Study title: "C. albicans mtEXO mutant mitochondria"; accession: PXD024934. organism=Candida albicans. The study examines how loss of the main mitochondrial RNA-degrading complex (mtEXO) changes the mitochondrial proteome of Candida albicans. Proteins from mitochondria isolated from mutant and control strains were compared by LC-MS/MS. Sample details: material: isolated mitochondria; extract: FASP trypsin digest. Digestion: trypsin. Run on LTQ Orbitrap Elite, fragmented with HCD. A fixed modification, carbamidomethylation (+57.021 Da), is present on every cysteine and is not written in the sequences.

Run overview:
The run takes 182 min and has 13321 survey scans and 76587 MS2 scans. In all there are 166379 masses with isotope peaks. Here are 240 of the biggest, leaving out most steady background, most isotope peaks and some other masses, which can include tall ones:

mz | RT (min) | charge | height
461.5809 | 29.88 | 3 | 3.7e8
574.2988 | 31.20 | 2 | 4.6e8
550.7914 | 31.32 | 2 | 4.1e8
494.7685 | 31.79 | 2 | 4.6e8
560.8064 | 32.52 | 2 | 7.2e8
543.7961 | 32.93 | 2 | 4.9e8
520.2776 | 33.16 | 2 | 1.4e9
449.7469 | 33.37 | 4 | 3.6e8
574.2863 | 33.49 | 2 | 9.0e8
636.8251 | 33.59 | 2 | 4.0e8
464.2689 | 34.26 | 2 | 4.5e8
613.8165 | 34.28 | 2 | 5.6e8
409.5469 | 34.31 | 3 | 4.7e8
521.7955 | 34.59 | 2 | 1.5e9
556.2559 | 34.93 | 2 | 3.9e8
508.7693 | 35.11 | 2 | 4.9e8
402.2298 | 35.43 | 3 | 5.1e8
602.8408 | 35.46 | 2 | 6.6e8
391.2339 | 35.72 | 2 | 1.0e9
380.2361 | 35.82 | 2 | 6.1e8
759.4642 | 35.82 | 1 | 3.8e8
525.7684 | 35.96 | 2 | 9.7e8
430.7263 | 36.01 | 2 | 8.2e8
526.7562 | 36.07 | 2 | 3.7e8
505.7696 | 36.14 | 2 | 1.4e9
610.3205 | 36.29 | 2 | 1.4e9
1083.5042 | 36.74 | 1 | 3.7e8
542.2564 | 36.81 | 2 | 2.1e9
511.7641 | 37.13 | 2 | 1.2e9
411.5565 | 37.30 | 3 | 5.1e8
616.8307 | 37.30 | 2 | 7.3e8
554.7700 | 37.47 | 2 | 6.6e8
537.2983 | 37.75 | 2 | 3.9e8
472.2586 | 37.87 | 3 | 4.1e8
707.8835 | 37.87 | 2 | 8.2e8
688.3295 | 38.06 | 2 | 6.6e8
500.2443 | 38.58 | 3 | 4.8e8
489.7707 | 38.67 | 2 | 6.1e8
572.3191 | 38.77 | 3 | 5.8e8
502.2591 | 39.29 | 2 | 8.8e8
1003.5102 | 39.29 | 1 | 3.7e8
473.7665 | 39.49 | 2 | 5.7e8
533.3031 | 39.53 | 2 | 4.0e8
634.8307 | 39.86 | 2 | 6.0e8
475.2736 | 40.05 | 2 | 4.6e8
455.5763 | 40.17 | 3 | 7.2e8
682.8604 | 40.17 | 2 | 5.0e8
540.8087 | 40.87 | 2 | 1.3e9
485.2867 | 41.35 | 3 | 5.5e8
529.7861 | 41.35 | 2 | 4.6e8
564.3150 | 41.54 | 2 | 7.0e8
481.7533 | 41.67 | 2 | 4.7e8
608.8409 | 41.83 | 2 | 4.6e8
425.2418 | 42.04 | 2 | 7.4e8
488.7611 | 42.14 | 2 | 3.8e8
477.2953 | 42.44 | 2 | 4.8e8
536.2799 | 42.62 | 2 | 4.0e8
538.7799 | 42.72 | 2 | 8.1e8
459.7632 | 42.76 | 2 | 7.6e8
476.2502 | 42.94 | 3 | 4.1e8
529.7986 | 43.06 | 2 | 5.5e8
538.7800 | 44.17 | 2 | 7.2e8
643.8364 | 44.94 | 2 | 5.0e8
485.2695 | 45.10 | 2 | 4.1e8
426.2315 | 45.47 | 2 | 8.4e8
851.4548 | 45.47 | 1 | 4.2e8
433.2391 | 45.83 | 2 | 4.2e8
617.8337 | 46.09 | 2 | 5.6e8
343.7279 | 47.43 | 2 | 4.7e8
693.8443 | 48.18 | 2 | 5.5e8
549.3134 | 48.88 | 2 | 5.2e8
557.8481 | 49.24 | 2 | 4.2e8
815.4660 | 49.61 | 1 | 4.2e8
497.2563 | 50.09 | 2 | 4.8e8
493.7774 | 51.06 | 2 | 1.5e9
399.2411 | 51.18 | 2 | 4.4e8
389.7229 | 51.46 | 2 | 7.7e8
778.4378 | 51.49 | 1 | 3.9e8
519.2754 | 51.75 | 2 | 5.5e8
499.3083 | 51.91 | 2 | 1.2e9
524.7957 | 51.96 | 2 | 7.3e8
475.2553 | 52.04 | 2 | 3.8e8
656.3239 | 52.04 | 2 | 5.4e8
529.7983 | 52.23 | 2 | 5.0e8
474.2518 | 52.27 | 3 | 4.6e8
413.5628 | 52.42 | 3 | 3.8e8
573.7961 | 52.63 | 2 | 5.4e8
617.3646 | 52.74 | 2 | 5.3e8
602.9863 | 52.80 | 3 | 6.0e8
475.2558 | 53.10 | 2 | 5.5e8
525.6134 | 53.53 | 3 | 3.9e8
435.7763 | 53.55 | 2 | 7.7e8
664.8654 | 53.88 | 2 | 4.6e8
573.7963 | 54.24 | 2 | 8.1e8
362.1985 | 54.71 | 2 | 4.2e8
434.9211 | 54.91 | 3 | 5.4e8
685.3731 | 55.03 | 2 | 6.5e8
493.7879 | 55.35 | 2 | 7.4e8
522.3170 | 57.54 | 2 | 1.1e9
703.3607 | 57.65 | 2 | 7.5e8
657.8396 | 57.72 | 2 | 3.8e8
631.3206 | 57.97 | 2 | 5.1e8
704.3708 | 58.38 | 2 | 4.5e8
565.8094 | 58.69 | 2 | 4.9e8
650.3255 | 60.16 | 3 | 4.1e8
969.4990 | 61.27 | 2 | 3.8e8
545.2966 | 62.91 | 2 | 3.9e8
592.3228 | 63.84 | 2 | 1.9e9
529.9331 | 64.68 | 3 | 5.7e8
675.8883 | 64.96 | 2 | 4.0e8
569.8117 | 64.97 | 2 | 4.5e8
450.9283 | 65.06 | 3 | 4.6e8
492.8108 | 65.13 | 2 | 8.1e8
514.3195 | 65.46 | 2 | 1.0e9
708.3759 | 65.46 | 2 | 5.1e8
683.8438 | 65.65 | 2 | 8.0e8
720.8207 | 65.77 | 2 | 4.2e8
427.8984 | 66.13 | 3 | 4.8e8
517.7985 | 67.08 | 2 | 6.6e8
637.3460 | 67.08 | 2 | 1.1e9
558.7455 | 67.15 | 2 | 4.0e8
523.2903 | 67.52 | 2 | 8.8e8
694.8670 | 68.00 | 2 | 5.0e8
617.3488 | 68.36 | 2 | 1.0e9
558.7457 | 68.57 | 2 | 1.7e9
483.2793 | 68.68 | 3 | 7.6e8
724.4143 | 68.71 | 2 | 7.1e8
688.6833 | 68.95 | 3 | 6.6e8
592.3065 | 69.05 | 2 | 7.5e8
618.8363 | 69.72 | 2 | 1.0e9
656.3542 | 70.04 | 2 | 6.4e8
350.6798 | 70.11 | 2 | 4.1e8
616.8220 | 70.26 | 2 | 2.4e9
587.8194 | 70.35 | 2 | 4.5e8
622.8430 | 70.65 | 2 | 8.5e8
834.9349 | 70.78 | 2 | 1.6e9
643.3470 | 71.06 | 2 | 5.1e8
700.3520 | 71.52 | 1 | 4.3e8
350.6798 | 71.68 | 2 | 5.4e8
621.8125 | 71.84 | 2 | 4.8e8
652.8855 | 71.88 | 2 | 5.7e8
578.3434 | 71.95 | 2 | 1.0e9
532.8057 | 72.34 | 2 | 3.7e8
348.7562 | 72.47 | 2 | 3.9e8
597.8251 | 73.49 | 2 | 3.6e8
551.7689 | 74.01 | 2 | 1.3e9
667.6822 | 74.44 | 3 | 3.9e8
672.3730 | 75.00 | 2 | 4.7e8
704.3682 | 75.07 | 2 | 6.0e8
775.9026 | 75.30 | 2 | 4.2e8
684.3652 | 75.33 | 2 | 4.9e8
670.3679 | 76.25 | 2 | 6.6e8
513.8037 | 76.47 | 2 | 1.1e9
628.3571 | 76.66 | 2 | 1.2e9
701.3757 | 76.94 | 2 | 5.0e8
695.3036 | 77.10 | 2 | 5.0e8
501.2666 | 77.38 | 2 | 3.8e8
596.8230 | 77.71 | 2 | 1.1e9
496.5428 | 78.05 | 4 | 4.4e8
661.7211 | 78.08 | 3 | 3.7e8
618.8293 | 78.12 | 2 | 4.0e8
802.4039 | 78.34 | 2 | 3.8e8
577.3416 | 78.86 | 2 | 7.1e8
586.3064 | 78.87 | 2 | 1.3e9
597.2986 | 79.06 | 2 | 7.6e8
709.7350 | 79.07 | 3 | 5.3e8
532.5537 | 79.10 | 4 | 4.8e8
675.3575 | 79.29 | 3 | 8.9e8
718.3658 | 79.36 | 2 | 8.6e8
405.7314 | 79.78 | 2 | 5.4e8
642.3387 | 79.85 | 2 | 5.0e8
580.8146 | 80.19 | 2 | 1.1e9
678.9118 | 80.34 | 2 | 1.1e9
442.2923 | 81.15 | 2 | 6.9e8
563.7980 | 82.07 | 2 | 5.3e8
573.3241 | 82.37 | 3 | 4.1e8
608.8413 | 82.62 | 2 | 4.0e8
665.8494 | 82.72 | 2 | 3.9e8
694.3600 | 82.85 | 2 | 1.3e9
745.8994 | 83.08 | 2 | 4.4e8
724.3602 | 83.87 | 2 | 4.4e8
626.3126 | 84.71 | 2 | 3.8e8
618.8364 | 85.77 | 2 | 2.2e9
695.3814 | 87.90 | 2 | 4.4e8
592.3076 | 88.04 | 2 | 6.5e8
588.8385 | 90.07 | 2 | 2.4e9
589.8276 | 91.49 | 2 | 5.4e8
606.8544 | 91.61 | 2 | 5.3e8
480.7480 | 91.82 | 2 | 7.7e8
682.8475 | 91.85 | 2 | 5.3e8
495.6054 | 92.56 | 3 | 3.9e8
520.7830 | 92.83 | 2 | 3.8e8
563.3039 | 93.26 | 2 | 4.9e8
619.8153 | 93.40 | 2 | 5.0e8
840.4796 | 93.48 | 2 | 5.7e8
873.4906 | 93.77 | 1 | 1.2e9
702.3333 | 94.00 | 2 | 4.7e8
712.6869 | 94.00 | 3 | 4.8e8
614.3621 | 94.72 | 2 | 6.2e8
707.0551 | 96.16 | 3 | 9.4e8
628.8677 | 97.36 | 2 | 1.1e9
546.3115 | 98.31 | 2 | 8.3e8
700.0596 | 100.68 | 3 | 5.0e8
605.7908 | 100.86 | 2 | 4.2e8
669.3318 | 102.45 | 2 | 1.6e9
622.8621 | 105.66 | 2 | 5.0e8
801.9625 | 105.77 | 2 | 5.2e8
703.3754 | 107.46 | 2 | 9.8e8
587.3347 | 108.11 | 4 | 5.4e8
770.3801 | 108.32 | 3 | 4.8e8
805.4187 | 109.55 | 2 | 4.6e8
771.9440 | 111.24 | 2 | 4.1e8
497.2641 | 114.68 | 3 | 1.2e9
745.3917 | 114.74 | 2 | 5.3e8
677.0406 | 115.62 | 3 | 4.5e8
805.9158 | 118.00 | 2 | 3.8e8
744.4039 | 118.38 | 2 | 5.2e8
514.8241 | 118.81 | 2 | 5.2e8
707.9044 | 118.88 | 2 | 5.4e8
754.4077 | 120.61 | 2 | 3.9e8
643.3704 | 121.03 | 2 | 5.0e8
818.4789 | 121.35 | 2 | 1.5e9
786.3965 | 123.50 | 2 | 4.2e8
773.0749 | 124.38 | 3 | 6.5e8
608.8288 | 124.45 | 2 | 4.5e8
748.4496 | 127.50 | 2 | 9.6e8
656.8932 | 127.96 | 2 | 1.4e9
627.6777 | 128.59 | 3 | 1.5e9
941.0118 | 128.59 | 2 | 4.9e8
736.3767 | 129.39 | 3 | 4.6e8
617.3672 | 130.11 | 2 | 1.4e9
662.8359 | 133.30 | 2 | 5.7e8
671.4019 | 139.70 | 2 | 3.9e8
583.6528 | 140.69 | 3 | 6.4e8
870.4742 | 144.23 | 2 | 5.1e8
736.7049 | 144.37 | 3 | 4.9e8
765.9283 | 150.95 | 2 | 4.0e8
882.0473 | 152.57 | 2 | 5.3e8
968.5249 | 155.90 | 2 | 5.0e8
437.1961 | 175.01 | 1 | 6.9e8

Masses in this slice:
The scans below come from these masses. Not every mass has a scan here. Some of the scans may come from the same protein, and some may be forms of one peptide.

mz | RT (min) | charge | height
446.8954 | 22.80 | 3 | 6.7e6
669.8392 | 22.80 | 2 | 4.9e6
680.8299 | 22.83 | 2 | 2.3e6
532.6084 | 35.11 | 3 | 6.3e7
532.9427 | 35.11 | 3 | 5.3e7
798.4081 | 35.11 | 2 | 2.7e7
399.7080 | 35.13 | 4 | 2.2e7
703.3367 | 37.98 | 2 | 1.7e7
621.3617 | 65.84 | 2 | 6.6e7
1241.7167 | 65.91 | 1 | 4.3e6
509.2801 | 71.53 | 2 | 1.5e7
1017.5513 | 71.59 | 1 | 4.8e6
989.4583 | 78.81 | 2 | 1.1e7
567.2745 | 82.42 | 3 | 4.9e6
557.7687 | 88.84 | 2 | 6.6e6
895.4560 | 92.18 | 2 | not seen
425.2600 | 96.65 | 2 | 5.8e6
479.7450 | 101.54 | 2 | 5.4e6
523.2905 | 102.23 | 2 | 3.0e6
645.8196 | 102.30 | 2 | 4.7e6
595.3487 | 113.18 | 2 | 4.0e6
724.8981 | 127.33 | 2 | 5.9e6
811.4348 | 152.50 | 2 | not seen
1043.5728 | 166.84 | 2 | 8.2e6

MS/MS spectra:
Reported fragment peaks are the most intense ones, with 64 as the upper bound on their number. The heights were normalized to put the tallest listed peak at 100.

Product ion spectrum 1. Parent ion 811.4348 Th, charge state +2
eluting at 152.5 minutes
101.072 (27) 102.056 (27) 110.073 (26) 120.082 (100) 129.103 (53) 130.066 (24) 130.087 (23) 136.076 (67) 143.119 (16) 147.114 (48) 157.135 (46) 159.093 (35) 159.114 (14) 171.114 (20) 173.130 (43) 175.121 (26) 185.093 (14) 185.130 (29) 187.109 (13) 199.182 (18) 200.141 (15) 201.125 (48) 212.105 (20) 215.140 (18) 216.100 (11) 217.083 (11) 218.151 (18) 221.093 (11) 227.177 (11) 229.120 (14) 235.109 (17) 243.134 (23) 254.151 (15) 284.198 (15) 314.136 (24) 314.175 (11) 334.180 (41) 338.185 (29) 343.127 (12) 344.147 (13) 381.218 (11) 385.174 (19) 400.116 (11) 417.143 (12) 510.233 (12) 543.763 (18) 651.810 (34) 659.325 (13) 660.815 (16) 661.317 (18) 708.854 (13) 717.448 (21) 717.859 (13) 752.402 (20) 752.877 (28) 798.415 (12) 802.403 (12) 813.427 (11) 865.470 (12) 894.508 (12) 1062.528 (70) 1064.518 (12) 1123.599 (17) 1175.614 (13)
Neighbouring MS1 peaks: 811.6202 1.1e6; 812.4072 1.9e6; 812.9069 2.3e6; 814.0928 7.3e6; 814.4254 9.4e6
Candidate: YGLLLPNILDGDYR
Probability: 80%
Not ruled out: something unlisted (prob. 20%)
Protein: Inositol-pentakisphosphate 2-kinase (IPK1, Q59KN8), if the peptide is right
Peak annotations:
  136.076 Y immonium
  175.121 y1
  221.093 b2
  334.180 b3
  338.185 y2
  510.233 y4
  1062.528 y9
  1175.614 y10

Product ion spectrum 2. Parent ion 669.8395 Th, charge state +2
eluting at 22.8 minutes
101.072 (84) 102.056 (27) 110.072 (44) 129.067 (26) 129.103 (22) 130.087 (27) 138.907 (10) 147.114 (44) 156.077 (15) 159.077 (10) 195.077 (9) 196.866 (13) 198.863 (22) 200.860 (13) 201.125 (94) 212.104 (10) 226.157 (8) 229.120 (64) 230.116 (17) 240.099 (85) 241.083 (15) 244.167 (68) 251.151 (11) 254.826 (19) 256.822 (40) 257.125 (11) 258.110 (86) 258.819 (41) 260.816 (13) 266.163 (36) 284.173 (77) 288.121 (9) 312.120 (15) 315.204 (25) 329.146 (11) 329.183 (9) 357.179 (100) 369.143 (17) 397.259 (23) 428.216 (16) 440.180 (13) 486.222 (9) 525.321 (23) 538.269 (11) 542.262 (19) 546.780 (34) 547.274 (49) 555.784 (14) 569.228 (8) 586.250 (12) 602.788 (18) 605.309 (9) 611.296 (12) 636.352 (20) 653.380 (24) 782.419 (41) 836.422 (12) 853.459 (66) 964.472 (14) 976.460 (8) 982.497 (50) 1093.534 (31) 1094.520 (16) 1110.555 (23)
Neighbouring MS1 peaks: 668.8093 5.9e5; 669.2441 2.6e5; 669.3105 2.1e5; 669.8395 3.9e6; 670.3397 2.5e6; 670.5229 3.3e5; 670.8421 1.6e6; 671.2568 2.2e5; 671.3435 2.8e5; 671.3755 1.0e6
Candidate: VEQEAEQQIHK
Probability: 99%
Protein: Small ribosomal subunit protein uS10 (RPS20, Q5A389)
Peak annotations:
  101.072 Q immonium
  102.056 E immonium
  110.072 H immonium
  129.103 y1-H2O
  130.087 y1-NH3
  147.114 y1
  201.125 a2
  229.120 b2
  230.116 EQ-CO internal
  240.099 EQ-H2O internal
  251.151 IH internal
  257.125 QQ internal
  258.110 EQ internal
  266.163 y2-H2O
  284.173 y2
  329.146 QEA internal
  329.183 a3
  357.179 b3
  397.259 y3
  486.222 b4
  525.321 y4
  546.780 y9-H2O++
  547.274 y9-NH3++
  555.784 y9++
  611.296 y10-H2O++
  636.352 y5-NH3
  653.380 y5
  782.419 y6
  853.459 y7
  982.497 y8
  1093.534 y9-NH3
  1110.555 y9

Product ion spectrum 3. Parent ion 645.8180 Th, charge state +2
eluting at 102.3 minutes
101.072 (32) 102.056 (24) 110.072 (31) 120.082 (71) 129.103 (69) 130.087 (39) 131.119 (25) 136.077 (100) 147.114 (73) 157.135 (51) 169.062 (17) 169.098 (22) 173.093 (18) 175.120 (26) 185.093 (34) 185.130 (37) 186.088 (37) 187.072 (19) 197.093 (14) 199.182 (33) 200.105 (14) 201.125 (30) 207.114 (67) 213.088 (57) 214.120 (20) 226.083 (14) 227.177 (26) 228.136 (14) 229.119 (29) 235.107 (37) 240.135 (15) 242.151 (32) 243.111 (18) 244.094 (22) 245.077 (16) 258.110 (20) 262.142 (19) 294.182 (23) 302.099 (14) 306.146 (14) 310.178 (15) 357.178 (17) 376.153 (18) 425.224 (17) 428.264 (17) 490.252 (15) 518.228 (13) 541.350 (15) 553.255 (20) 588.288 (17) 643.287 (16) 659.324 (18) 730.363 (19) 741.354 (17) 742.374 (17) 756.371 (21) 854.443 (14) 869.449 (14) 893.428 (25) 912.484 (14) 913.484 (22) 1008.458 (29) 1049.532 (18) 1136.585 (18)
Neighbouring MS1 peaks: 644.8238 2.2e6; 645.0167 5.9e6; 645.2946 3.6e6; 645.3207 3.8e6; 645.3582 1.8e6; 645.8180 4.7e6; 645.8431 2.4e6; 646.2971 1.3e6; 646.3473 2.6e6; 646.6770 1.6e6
Candidate: unidentified

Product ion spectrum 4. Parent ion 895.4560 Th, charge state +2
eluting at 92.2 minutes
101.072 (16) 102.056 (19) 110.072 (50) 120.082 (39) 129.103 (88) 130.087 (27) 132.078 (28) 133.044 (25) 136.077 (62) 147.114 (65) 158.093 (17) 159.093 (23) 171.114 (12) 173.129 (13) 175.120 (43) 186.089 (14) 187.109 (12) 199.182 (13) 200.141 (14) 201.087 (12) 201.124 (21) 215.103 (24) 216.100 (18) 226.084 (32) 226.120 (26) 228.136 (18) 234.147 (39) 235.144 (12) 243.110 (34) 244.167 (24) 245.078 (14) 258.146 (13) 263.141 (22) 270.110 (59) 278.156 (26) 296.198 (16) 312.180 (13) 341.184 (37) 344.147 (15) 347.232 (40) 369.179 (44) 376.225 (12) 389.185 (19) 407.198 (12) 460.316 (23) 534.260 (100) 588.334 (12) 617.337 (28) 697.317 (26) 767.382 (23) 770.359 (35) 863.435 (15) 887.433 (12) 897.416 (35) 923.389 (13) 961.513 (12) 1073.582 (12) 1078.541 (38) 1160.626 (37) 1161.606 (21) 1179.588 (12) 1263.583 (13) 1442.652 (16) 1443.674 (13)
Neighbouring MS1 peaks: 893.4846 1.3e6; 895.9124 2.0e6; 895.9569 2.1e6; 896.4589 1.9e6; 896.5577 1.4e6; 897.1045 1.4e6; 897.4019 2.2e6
Candidate: NQDSNTNSQLDLILSK
Probability: 90%
Protein: Emp46p (EMP46, A0A1D8PTF1)
Peak annotations:
  101.072 Q immonium
  129.103 y1-H2O
  130.087 y1-NH3
  147.114 y1
  226.084 b2-NH3
  234.147 y2
  243.110 b2
  347.232 y3
  460.316 y4
  1443.674 b13

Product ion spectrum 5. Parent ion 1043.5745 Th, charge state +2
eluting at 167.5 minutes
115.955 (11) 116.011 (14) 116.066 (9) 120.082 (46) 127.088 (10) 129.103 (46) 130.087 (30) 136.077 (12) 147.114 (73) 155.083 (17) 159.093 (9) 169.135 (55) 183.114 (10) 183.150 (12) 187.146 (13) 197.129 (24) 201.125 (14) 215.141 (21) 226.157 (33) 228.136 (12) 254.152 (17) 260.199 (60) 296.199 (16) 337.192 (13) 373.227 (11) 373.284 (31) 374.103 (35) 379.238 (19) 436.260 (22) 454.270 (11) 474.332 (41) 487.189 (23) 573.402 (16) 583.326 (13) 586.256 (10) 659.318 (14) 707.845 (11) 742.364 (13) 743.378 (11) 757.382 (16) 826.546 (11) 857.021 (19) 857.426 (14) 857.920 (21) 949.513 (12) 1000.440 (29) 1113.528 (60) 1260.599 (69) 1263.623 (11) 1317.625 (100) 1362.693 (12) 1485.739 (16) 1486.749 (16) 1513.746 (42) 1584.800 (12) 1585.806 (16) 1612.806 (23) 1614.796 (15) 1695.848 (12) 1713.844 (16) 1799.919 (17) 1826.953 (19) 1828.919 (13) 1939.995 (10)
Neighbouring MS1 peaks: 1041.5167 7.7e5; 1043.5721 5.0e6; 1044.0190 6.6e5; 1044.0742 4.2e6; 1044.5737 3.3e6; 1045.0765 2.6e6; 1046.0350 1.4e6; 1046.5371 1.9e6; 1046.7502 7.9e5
Candidate: TLVDQEVTVELKNDIEIK
Probability: 35%
Not ruled out: TLVDQEVTVELKNDEIIK (prob. 5%); something unlisted (prob. 60%)
Protein: LSM complex subunit LSm2 (SNP3, A0A1D8PSP7), if the peptide is right
Peak annotations (first sequence):
  129.103 y1-H2O
  130.087 y1-NH3
  147.114 y1
  187.146 a2
  197.129 b2-H2O
  215.141 b2
  260.199 y2
  296.199 b3-H2O
  1826.953 b16

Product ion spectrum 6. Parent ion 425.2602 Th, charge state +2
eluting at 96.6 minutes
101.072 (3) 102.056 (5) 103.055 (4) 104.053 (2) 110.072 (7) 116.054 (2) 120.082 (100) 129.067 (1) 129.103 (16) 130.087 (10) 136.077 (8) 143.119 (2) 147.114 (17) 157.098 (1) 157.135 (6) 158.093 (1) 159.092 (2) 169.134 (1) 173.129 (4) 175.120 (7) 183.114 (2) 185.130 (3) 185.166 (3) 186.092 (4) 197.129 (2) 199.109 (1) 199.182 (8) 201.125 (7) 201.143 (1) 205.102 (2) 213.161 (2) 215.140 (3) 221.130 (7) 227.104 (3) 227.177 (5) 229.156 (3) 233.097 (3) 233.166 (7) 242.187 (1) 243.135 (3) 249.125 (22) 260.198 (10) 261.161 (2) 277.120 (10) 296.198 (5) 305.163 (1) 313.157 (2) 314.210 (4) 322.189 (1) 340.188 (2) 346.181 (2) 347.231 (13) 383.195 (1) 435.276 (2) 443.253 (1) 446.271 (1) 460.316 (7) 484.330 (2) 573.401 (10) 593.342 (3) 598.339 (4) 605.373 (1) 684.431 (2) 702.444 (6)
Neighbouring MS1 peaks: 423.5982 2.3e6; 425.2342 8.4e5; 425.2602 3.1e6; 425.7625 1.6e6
Candidate: FEILSLK
Probability: 99%
Protein: Emp46p (EMP46, A0A1D8PTF1)
Peak annotations:
  102.056 E immonium
  120.082 F immonium
  129.103 y1-H2O
  130.087 y1-NH3
  147.114 y1
  173.129 LS-CO internal
  183.114 LS-H2O internal
  199.182 IL-CO internal
  201.125 LS internal
  215.140 EI-CO internal
  227.177 IL internal
  242.187 y2-H2O
  243.135 EI internal
  249.125 a2
  260.198 y2
  277.120 b2
  296.198 ILS-H2O internal
  314.210 ILS internal
  347.231 y3
  443.253 EILS internal
  460.316 y4
  573.401 y5
  684.431 y6-H2O
  702.444 y6

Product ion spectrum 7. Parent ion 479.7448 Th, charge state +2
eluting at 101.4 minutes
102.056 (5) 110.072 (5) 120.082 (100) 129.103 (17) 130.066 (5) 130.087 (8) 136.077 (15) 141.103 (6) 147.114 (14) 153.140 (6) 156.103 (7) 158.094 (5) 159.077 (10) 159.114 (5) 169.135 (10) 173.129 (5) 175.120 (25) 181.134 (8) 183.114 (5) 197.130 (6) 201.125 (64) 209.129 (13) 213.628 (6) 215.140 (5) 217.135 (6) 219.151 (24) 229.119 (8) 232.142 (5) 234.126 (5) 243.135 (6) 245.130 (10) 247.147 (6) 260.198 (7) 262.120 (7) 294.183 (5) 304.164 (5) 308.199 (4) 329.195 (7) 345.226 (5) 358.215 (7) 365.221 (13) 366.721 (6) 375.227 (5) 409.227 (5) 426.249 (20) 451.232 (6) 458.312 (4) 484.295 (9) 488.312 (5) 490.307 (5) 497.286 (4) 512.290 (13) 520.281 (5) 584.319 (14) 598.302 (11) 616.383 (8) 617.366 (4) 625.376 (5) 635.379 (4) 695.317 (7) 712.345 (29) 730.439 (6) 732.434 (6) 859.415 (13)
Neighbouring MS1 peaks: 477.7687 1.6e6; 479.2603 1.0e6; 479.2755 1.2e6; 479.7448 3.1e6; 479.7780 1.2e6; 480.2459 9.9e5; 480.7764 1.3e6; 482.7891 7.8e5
Candidate: VFNFFER
Probability: 99%
Protein: FYVE-type domain-containing protein (CAALFM_C201680CA, A0A1D8PGH2)
Peak annotations:
  102.056 E immonium
  120.082 F immonium
  158.094 y1-NH3
  175.120 y1
  219.151 a2
  247.147 b2
  304.164 y2
  451.232 y3
  598.302 y4
  695.317 y5-NH3
  712.345 y5
  859.415 y6

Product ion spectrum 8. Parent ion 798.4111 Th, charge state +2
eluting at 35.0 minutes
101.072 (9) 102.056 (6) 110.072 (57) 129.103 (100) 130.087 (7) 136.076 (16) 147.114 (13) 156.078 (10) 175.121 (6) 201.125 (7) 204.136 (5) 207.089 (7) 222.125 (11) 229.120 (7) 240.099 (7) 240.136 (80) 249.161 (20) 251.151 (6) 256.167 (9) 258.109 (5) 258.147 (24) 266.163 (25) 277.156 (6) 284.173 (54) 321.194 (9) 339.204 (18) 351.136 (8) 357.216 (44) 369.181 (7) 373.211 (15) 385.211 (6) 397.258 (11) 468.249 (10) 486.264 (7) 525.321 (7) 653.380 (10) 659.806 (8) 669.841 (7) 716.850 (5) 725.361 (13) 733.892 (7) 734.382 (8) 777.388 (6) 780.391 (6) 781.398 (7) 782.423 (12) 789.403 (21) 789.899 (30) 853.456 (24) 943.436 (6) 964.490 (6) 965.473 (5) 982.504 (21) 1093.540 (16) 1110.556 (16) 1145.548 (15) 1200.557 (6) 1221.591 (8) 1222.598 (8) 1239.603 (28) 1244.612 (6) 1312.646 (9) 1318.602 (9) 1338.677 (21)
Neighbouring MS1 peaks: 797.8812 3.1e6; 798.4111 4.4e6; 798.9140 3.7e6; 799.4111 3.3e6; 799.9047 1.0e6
Compared with scan 2, the neutral mass is about 257.14 Da heavier. Shared peaks include that scan's y2, y3, y4, y5, y6, y7, y8 and y9. Moved by the same mass: that scan's b2 to 486.264 (b4 here).
Candidate: EKVEQEAEQQIHK
Probability: 99%
Protein: Small ribosomal subunit protein uS10 (RPS20, Q5A389)
Peak annotations:
  101.072 Q immonium
  102.056 a1
  110.072 H immonium
  129.103 y1-H2O
  130.087 y1-NH3
  147.114 y1
  201.125 VE-CO internal
  229.120 VE internal
  240.099 EQ-H2O internal
  240.136 b2-H2O
  251.151 IH internal
  258.109 EQ internal
  258.147 b2
  266.163 y2-H2O
  284.173 y2
  339.204 b3-H2O
  357.216 b3
  397.258 y3
  468.249 b4-H2O
  486.264 b4
  525.321 y4
  653.380 y5
  669.841 y11++
  716.850 b12-NH3++
  725.361 b12++
  733.892 y12++
  782.423 y6
  789.403 parent-H2O++
  789.899 parent-NH3++
  853.456 y7
  943.436 b8
  964.490 y8-H2O
  965.473 y8-NH3
  982.504 y8
  1093.540 y9-NH3
  1110.556 y9
  1221.591 y10-H2O
  1222.598 y10-H2O 13C
  1239.603 y10
  1312.646 b11
  1338.677 y11

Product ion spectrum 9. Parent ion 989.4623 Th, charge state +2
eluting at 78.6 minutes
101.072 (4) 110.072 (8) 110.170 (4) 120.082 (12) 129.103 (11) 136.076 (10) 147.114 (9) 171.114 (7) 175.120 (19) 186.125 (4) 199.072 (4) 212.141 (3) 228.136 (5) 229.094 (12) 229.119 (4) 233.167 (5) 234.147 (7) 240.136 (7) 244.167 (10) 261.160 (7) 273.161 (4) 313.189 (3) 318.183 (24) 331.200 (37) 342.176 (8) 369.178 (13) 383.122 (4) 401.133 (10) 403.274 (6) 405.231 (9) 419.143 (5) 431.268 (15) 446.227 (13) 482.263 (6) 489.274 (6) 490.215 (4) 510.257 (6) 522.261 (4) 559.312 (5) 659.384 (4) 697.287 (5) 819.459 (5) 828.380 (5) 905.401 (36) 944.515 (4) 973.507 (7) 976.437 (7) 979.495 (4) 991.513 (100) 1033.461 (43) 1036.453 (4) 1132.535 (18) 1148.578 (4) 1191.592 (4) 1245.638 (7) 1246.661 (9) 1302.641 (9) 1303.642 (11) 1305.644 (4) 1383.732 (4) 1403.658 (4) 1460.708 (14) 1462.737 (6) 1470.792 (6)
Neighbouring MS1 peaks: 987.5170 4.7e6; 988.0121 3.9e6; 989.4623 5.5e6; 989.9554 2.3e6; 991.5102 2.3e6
Candidate: ESSDVGTGLVGAPACGDVMR
Probability: 99%
Protein: Iron-sulfur cluster assembly protein (ISU1, Q5AGZ0)
Peak annotations:
  175.120 y1
  199.072 b2-H2O
  228.136 VGA internal
  240.136 APA internal
  401.133 b4-H2O
  405.231 y3
  419.143 b4
  828.380 b9-H2O
  905.401 y8
  976.437 y9
  1033.461 y10
  1132.535 y11
  1302.641 y13
  1303.642 y13 13C
  1460.708 y15

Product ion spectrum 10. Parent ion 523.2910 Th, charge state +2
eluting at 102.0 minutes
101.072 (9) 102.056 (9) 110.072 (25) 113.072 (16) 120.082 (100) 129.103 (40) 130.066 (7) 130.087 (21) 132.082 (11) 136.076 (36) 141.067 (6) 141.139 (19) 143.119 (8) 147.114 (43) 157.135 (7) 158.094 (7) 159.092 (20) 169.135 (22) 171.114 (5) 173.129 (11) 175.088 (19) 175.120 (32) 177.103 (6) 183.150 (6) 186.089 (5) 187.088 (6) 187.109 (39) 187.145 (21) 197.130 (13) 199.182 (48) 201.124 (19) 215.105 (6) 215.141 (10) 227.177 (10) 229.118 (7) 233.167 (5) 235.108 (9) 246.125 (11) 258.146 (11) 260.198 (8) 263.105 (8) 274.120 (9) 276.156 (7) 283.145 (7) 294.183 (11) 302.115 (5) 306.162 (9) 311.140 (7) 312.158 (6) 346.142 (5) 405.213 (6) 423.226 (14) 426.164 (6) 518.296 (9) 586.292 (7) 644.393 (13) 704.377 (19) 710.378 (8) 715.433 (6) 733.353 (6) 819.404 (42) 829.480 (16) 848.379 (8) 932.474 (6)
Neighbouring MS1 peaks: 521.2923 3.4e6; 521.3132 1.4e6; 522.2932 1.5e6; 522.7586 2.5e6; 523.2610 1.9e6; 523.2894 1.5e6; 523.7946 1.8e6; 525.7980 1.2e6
Candidate: LIDWLTER
Probability: 99%
Protein: Geranylgeranyl transferase type-2 subunit beta (BET2, O93830)
Peak annotations:
  102.056 E immonium
  158.094 y1-NH3
  159.092 W immonium
  175.120 y1
  199.182 a2
  227.177 b2
  405.213 y3
  518.296 y4
  704.377 y5
  819.404 y6

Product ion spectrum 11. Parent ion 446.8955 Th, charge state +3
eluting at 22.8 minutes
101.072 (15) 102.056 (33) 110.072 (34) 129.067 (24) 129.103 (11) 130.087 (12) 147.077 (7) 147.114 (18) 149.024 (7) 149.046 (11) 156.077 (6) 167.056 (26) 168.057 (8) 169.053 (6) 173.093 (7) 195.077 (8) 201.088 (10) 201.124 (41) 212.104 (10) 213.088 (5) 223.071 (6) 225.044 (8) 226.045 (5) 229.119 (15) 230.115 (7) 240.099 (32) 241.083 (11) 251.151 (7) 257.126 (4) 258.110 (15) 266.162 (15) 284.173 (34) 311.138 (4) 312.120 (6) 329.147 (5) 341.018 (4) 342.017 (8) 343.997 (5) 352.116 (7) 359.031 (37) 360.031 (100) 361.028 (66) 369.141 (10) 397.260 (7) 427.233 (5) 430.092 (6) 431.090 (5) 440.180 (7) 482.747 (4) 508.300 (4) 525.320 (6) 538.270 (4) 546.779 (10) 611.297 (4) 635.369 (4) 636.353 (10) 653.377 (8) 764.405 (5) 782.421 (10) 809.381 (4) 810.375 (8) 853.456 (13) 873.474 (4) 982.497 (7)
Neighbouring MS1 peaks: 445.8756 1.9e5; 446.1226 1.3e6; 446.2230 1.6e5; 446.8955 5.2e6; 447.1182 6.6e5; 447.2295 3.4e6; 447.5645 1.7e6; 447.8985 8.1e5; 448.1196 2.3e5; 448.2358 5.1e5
Same neutral mass as scan 2, at another charge and at about the same time. Shared peaks include that scan's y1, y2, y3, y4, y5, y6, y7 and y8.
Candidate: VEQEAEQQIHK
Probability: 99%
Protein: Small ribosomal subunit protein uS10 (RPS20, Q5A389)
Peak annotations:
  101.072 Q immonium
  102.056 E immonium
  110.072 H immonium
  129.103 y1-H2O
  130.087 y1-NH3
  147.114 y1
  201.124 a2
  229.119 b2
  266.162 y2-H2O
  284.173 y2
  311.138 QEA-H2O internal
  329.147 QEA internal
  397.260 y3
  427.233 y7++
  482.747 y8-H2O++
  525.320 y4
  546.779 y9-H2O++
  611.297 y10-H2O++
  636.353 y5-NH3
  653.377 y5
  764.405 y6-H2O
  782.421 y6
  853.456 y7
  982.497 y8

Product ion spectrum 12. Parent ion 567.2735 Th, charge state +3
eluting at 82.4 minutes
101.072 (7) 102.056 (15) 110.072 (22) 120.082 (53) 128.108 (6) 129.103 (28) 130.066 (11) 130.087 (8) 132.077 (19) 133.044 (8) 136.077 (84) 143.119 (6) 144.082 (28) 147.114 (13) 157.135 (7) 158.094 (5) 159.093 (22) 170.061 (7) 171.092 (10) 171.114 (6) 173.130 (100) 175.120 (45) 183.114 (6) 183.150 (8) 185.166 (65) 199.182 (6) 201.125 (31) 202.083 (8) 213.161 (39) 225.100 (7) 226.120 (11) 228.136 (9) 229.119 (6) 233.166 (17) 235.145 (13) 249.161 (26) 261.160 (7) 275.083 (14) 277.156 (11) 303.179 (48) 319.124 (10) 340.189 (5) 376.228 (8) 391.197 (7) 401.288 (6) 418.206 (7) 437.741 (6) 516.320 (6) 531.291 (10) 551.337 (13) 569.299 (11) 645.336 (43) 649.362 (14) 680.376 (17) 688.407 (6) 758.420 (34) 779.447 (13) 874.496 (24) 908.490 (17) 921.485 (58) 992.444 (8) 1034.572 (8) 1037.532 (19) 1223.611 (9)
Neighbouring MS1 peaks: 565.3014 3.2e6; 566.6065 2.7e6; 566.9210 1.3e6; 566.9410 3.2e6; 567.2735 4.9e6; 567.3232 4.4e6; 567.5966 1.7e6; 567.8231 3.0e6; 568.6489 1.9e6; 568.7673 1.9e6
Candidate: not identified
A peptide near this m/z would explain some peaks: VLYLNLDQR, 2+, precursor 567.32. Ions: y1 175.120, b2 213.161, y2 303.179, y3 418.206, y4 531.291, y5 645.336, y6 758.420, y7 921.485

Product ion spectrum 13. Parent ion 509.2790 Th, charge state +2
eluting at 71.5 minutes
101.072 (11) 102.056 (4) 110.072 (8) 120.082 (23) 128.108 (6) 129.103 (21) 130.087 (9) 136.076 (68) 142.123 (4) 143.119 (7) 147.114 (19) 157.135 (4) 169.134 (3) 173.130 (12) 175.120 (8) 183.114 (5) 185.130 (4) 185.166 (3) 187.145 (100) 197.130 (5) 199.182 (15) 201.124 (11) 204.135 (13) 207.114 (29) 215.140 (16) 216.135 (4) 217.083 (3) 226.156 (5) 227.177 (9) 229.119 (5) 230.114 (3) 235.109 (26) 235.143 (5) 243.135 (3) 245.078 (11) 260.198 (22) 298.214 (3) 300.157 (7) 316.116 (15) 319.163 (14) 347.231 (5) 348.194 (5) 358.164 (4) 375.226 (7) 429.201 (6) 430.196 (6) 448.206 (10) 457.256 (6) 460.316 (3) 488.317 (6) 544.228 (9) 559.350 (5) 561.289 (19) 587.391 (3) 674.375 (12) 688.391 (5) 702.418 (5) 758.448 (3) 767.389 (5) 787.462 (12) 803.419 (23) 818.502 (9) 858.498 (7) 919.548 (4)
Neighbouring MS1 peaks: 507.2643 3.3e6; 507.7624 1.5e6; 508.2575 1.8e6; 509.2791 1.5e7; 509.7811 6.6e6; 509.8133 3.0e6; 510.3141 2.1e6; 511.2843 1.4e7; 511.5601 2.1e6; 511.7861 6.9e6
Candidate: TLDEALDIK
Probability: 99%
Protein: Iron-sulfur cluster assembly protein (ISU1, Q5AGZ0)
Peak annotations:
  102.056 E immonium
  129.103 y1-H2O
  130.087 y1-NH3
  147.114 y1
  187.145 a2
  197.130 b2-H2O
  215.140 b2
  260.198 y2
  300.157 ALD internal
  316.116 DEA internal
  358.164 LDE internal
  375.226 y3
  429.201 LDEA internal
  559.350 y5
  688.391 y6
  803.419 y7

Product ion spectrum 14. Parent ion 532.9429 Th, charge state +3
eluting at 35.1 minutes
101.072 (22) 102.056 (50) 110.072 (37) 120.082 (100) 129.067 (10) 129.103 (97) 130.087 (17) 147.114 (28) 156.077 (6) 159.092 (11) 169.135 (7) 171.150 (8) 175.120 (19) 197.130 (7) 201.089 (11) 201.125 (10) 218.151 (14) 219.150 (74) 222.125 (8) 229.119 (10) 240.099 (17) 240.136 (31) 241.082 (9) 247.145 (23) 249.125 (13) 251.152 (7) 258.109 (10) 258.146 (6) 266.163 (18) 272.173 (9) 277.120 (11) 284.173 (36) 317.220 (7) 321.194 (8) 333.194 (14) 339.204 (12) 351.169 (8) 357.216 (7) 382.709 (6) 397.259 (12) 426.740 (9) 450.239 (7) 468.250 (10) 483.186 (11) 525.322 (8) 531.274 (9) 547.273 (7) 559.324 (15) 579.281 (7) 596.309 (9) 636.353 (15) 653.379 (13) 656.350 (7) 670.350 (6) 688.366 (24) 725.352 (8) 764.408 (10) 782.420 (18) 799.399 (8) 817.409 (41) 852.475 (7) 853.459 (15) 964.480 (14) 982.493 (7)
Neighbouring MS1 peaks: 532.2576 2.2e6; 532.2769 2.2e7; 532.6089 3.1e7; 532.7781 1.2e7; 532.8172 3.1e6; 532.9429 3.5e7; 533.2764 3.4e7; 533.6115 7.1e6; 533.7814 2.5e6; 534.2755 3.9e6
Candidate: EKVEQEAEQQIHK selected as M+1
Probability: 99%
Protein: Small ribosomal subunit protein uS10 (RPS20, Q5A389)
Peak annotations:
  101.072 Q immonium
  102.056 a1
  110.072 H immonium
  129.103 y1-H2O
  130.087 y1-NH3
  147.114 y1
  240.136 b2-H2O
  258.146 b2
  266.163 y2-H2O
  284.173 y2
  339.204 b3-H2O
  357.216 b3
  382.709 y6-H2O++
  397.259 y3
  468.250 b4-H2O
  525.322 y4
  547.273 y9-NH3++
  596.309 b5-H2O
  636.353 y5-NH3
  653.379 y5
  725.352 b12++
  764.408 y6-H2O
  782.420 y6
  853.459 y7
  964.480 y8-H2O
  982.493 y8

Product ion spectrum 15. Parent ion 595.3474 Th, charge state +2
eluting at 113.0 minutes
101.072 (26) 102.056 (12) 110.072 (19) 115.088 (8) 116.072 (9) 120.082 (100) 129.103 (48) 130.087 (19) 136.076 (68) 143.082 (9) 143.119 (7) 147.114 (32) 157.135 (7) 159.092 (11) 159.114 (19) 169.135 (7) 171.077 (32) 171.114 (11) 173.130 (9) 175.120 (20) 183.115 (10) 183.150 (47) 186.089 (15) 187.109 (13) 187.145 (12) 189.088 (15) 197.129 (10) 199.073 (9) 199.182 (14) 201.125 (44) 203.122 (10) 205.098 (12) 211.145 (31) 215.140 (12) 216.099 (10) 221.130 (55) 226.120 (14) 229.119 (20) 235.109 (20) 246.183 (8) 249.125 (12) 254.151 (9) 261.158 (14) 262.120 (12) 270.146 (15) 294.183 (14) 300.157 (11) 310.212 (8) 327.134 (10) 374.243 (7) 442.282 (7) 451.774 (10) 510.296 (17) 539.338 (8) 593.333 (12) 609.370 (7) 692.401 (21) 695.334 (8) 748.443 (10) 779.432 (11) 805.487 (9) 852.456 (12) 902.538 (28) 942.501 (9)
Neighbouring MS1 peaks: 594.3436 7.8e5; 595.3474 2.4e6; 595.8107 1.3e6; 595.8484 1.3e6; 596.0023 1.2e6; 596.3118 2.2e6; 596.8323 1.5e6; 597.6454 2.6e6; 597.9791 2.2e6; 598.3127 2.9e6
Candidate: no reliable match

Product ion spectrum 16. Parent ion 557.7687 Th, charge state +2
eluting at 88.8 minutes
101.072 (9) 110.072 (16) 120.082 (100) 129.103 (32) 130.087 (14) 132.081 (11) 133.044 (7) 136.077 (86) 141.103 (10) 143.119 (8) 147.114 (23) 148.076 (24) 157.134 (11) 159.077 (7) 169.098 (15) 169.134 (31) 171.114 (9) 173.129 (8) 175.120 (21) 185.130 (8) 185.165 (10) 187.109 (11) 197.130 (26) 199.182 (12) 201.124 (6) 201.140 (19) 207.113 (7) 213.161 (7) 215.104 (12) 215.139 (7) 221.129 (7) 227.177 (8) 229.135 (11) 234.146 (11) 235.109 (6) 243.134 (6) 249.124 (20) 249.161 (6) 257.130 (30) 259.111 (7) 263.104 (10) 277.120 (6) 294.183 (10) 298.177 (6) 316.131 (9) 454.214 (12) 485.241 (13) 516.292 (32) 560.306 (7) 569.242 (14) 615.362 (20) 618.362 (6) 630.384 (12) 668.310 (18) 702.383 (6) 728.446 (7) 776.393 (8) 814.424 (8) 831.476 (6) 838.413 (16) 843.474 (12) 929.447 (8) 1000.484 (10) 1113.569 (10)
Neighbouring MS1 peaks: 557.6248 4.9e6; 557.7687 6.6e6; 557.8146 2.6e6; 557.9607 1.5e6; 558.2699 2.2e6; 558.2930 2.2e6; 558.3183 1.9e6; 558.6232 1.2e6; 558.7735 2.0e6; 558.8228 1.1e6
Candidate: unassigned

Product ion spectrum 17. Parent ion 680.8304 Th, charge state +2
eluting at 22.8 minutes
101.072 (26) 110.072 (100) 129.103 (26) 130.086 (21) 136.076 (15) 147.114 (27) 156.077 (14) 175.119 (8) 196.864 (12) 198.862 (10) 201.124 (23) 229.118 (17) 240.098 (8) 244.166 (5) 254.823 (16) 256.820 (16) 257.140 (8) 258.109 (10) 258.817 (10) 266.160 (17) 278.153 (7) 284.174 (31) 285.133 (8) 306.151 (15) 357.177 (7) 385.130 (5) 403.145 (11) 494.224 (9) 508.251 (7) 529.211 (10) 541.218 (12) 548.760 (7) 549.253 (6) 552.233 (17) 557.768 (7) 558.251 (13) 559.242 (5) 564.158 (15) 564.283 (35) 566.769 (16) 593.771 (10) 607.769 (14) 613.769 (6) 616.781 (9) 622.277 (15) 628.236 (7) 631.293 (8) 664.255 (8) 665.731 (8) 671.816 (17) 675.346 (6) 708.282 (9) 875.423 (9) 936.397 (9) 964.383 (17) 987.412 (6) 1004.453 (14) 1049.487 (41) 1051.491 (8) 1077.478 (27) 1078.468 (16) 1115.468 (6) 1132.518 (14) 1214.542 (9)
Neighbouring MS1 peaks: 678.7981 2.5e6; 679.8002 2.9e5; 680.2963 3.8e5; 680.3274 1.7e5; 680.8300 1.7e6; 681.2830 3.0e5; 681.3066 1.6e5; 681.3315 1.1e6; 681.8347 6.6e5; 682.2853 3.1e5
Against scan 11, the neutral mass is about 21.98 Da heavier. The peaks in common include scan 11's b2, y1 and y2. Moved by the same mass: scan 11's y7 to 875.423.
Candidate: VEQEAEQQIHK, carrying a sodium ion in place of a proton (+21.982 Da) at an undetermined site
Probability: 90%
Protein: Small ribosomal subunit protein uS10 (RPS20, Q5A389)
Peak annotations:
  101.072 Q immonium
  110.072 H immonium
  129.103 y1-H2O
  130.086 y1-NH3
  147.114 y1
  201.124 a2
  229.118 b2
  240.098 EQ-H2O internal
  258.109 EQ internal
  266.160 y2-H2O
  284.174 y2
  357.177 b3
  494.224 y8-NH3++
  557.768 y9-H2O++
  558.251 y9-NH3++
  566.769 y9++
  607.769 b10++
  622.277 y10-H2O++
  631.293 y10++
  671.816 parent-H2O++
  708.282 b6
  875.423 y7
  936.397 a8
  964.383 b8
  1049.487 a9
  1077.478 b9
  1132.518 y9
  1214.542 b10

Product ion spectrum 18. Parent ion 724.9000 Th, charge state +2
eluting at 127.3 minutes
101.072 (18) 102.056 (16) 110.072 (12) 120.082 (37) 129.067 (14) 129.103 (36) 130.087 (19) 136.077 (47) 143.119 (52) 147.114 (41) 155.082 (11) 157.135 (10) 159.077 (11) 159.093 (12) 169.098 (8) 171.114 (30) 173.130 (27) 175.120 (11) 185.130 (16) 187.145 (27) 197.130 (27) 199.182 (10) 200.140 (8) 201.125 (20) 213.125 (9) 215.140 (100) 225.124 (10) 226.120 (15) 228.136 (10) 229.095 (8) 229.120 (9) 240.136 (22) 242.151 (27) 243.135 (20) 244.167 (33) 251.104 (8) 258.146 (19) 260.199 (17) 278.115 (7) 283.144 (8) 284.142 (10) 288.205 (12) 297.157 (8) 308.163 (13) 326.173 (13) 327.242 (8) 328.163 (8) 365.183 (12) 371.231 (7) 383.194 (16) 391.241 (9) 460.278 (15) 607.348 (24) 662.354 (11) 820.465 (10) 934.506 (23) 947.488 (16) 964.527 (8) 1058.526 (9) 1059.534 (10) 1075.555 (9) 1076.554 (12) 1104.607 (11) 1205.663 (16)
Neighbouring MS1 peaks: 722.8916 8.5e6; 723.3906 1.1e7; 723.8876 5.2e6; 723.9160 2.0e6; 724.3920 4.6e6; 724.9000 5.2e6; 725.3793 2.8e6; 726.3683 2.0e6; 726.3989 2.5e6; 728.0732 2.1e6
Candidate: EITGLNNVFAELK selected as M+1
Probability: 99%
Protein: Emp46p (EMP46, A0A1D8PTF1)
Peak annotations:
  102.056 a1
  120.082 F immonium
  129.103 y1-H2O
  130.087 y1-NH3
  147.114 y1
  215.140 a2
  225.124 b2-H2O
  243.135 b2
  260.199 y2
  326.173 b3-H2O
  328.163 NNV internal
  371.231 y3-H2O
  383.194 b4-H2O
  460.278 y4
  607.348 y5
  820.465 y7
  934.506 y8
  1104.607 y10
  1205.663 y11

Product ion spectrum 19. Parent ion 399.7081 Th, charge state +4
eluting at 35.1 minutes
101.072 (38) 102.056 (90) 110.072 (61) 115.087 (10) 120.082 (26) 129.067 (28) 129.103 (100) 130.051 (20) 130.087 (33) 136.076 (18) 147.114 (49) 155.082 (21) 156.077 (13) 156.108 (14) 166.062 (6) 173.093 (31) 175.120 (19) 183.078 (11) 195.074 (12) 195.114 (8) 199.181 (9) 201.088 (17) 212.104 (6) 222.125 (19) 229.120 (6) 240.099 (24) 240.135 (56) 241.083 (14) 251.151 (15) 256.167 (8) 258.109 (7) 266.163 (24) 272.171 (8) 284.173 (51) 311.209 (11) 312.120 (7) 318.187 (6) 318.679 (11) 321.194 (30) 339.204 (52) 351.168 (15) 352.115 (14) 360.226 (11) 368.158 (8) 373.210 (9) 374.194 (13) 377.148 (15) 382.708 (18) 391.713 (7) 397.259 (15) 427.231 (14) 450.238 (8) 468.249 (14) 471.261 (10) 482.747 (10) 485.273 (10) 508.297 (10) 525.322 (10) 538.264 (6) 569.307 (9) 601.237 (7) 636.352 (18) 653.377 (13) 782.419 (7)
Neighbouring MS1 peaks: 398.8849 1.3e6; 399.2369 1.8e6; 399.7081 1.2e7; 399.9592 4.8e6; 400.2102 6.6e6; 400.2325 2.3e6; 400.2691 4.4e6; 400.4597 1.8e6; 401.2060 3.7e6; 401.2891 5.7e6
The same neutral mass as scan 8, in a different charge state and at about the same time. Shared peaks include that scan's y1, y2, y3, y4, y5 and y6.
Candidate: EKVEQEAEQQIHK
Probability: 99%
Protein: Small ribosomal subunit protein uS10 (RPS20, Q5A389)
Peak annotations:
  101.072 Q immonium
  102.056 a1
  110.072 H immonium
  129.103 y1-H2O
  130.087 y1-NH3
  147.114 y1
  173.093 EA-CO internal
  183.078 EA-H2O internal
  201.088 EA internal
  229.120 VE internal
  240.099 EQ-H2O internal
  240.135 b2-H2O
  251.151 IH internal
  258.109 EQ internal
  266.163 y2-H2O
  284.173 y2
  318.679 y5-NH3++
  339.204 b3-H2O
  382.708 y6-H2O++
  391.713 y6++
  397.259 y3
  427.231 y7++
  468.249 b4-H2O
  482.747 y8-H2O++
  485.273 KVEQ internal
  525.322 y4
  636.352 y5-NH3
  653.377 y5
  782.419 y6

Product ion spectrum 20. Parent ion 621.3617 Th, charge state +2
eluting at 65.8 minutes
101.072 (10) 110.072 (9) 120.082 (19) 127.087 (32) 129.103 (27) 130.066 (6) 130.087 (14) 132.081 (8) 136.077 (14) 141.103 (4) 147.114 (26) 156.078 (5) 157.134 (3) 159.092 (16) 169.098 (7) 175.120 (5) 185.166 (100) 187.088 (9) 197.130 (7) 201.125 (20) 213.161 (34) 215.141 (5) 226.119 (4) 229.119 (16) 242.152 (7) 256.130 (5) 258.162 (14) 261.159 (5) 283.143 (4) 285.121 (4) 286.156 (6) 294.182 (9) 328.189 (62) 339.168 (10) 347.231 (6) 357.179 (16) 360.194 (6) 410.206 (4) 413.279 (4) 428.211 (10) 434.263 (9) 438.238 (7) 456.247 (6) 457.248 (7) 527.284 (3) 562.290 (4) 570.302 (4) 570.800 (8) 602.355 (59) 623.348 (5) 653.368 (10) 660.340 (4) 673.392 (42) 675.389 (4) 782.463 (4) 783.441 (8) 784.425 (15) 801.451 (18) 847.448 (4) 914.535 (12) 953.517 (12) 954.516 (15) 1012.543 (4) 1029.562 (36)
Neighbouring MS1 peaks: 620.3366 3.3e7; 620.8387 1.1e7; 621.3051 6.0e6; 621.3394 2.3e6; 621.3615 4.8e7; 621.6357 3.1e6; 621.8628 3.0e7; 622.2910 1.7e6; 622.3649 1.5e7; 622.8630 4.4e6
Candidate: VIDLQAPASTVK
Probability: 99%
Protein: Small ribosomal subunit protein uS10 (RPS20, Q5A389)
Peak annotations:
  101.072 Q immonium
  129.103 y1-H2O
  130.087 y1-NH3
  141.103 AP-CO internal
  147.114 y1
  169.098 AP internal
  185.166 a2
  201.125 TV internal
  213.161 b2
  229.119 ID internal
  242.152 LQ internal
  256.130 PAS internal
  328.189 b3
  347.231 y3
  357.179 DLQ internal
  434.263 y4
  456.247 PASTV internal
  602.355 y6
  623.348 b6-NH3
  673.392 y7
  783.441 y8-H2O
  784.425 y8-NH3
  801.451 y8
  914.535 y9
  1012.543 y10-NH3
  1029.562 y10

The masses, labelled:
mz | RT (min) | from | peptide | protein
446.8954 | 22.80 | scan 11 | VEQEAEQQIHK | RPS20
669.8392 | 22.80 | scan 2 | VEQEAEQQIHK | RPS20
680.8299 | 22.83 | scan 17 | VEQEAEQQIHK and a sodium ion in place of a proton (+21.982 Da), position not fixed by the fragments | RPS20
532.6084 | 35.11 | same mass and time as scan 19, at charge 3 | EKVEQEAEQQIHK | RPS20
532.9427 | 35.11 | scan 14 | EKVEQEAEQQIHK selected as M+1 | RPS20
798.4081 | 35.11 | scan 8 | EKVEQEAEQQIHK | RPS20
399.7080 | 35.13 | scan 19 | EKVEQEAEQQIHK | RPS20
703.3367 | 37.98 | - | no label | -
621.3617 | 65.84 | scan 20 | VIDLQAPASTVK | RPS20
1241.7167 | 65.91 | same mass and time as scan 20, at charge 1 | VIDLQAPASTVK | RPS20
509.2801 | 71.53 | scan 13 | TLDEALDIK | ISU1
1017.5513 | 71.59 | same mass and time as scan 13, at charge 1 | TLDEALDIK | ISU1
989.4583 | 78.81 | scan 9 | ESSDVGTGLVGAPACGDVMR | ISU1
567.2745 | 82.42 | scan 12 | no label | -
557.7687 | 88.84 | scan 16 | no label | -
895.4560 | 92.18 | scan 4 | NQDSNTNSQLDLILSK | EMP46
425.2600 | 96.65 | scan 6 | FEILSLK | EMP46
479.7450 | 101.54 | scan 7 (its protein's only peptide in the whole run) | VFNFFER | FYVE-type domain-containing protein (A0A1D8PGH2) (rests on one peptide)
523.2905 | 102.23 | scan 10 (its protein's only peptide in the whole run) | LIDWLTER | BET2 (rests on one peptide)
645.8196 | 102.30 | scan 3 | no label | -
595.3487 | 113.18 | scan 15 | no label | -
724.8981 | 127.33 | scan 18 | EITGLNNVFAELK selected as M+1 | EMP46
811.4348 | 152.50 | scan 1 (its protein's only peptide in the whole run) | YGLLLPNILDGDYR (uncertain) | IPK1, if the peptide is right (rests on one peptide)
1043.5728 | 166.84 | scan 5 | TLVDQEVTVELKNDIEIK (only a guess) | SNP3, if the peptide is right

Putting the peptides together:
- Scans 2, 8, 11, 14, 17, 19 and 20: 3 peptides of Small ribosomal subunit protein uS10 (RPS20, Q5A389). These scans cover residues 8-20 and 89-100 of its 119 residues.
- Scans 4, 6 and 18: 3 peptides of Emp46p (EMP46, A0A1D8PTF1). These scans cover residues 221-227, 292-307 and 333-345 of its 465 residues.
- Scans 9 and 13: 2 peptides of Iron-sulfur cluster assembly protein (ISU1, Q5AGZ0). These scans cover residues 56-75 and 115-123 of its 187 residues.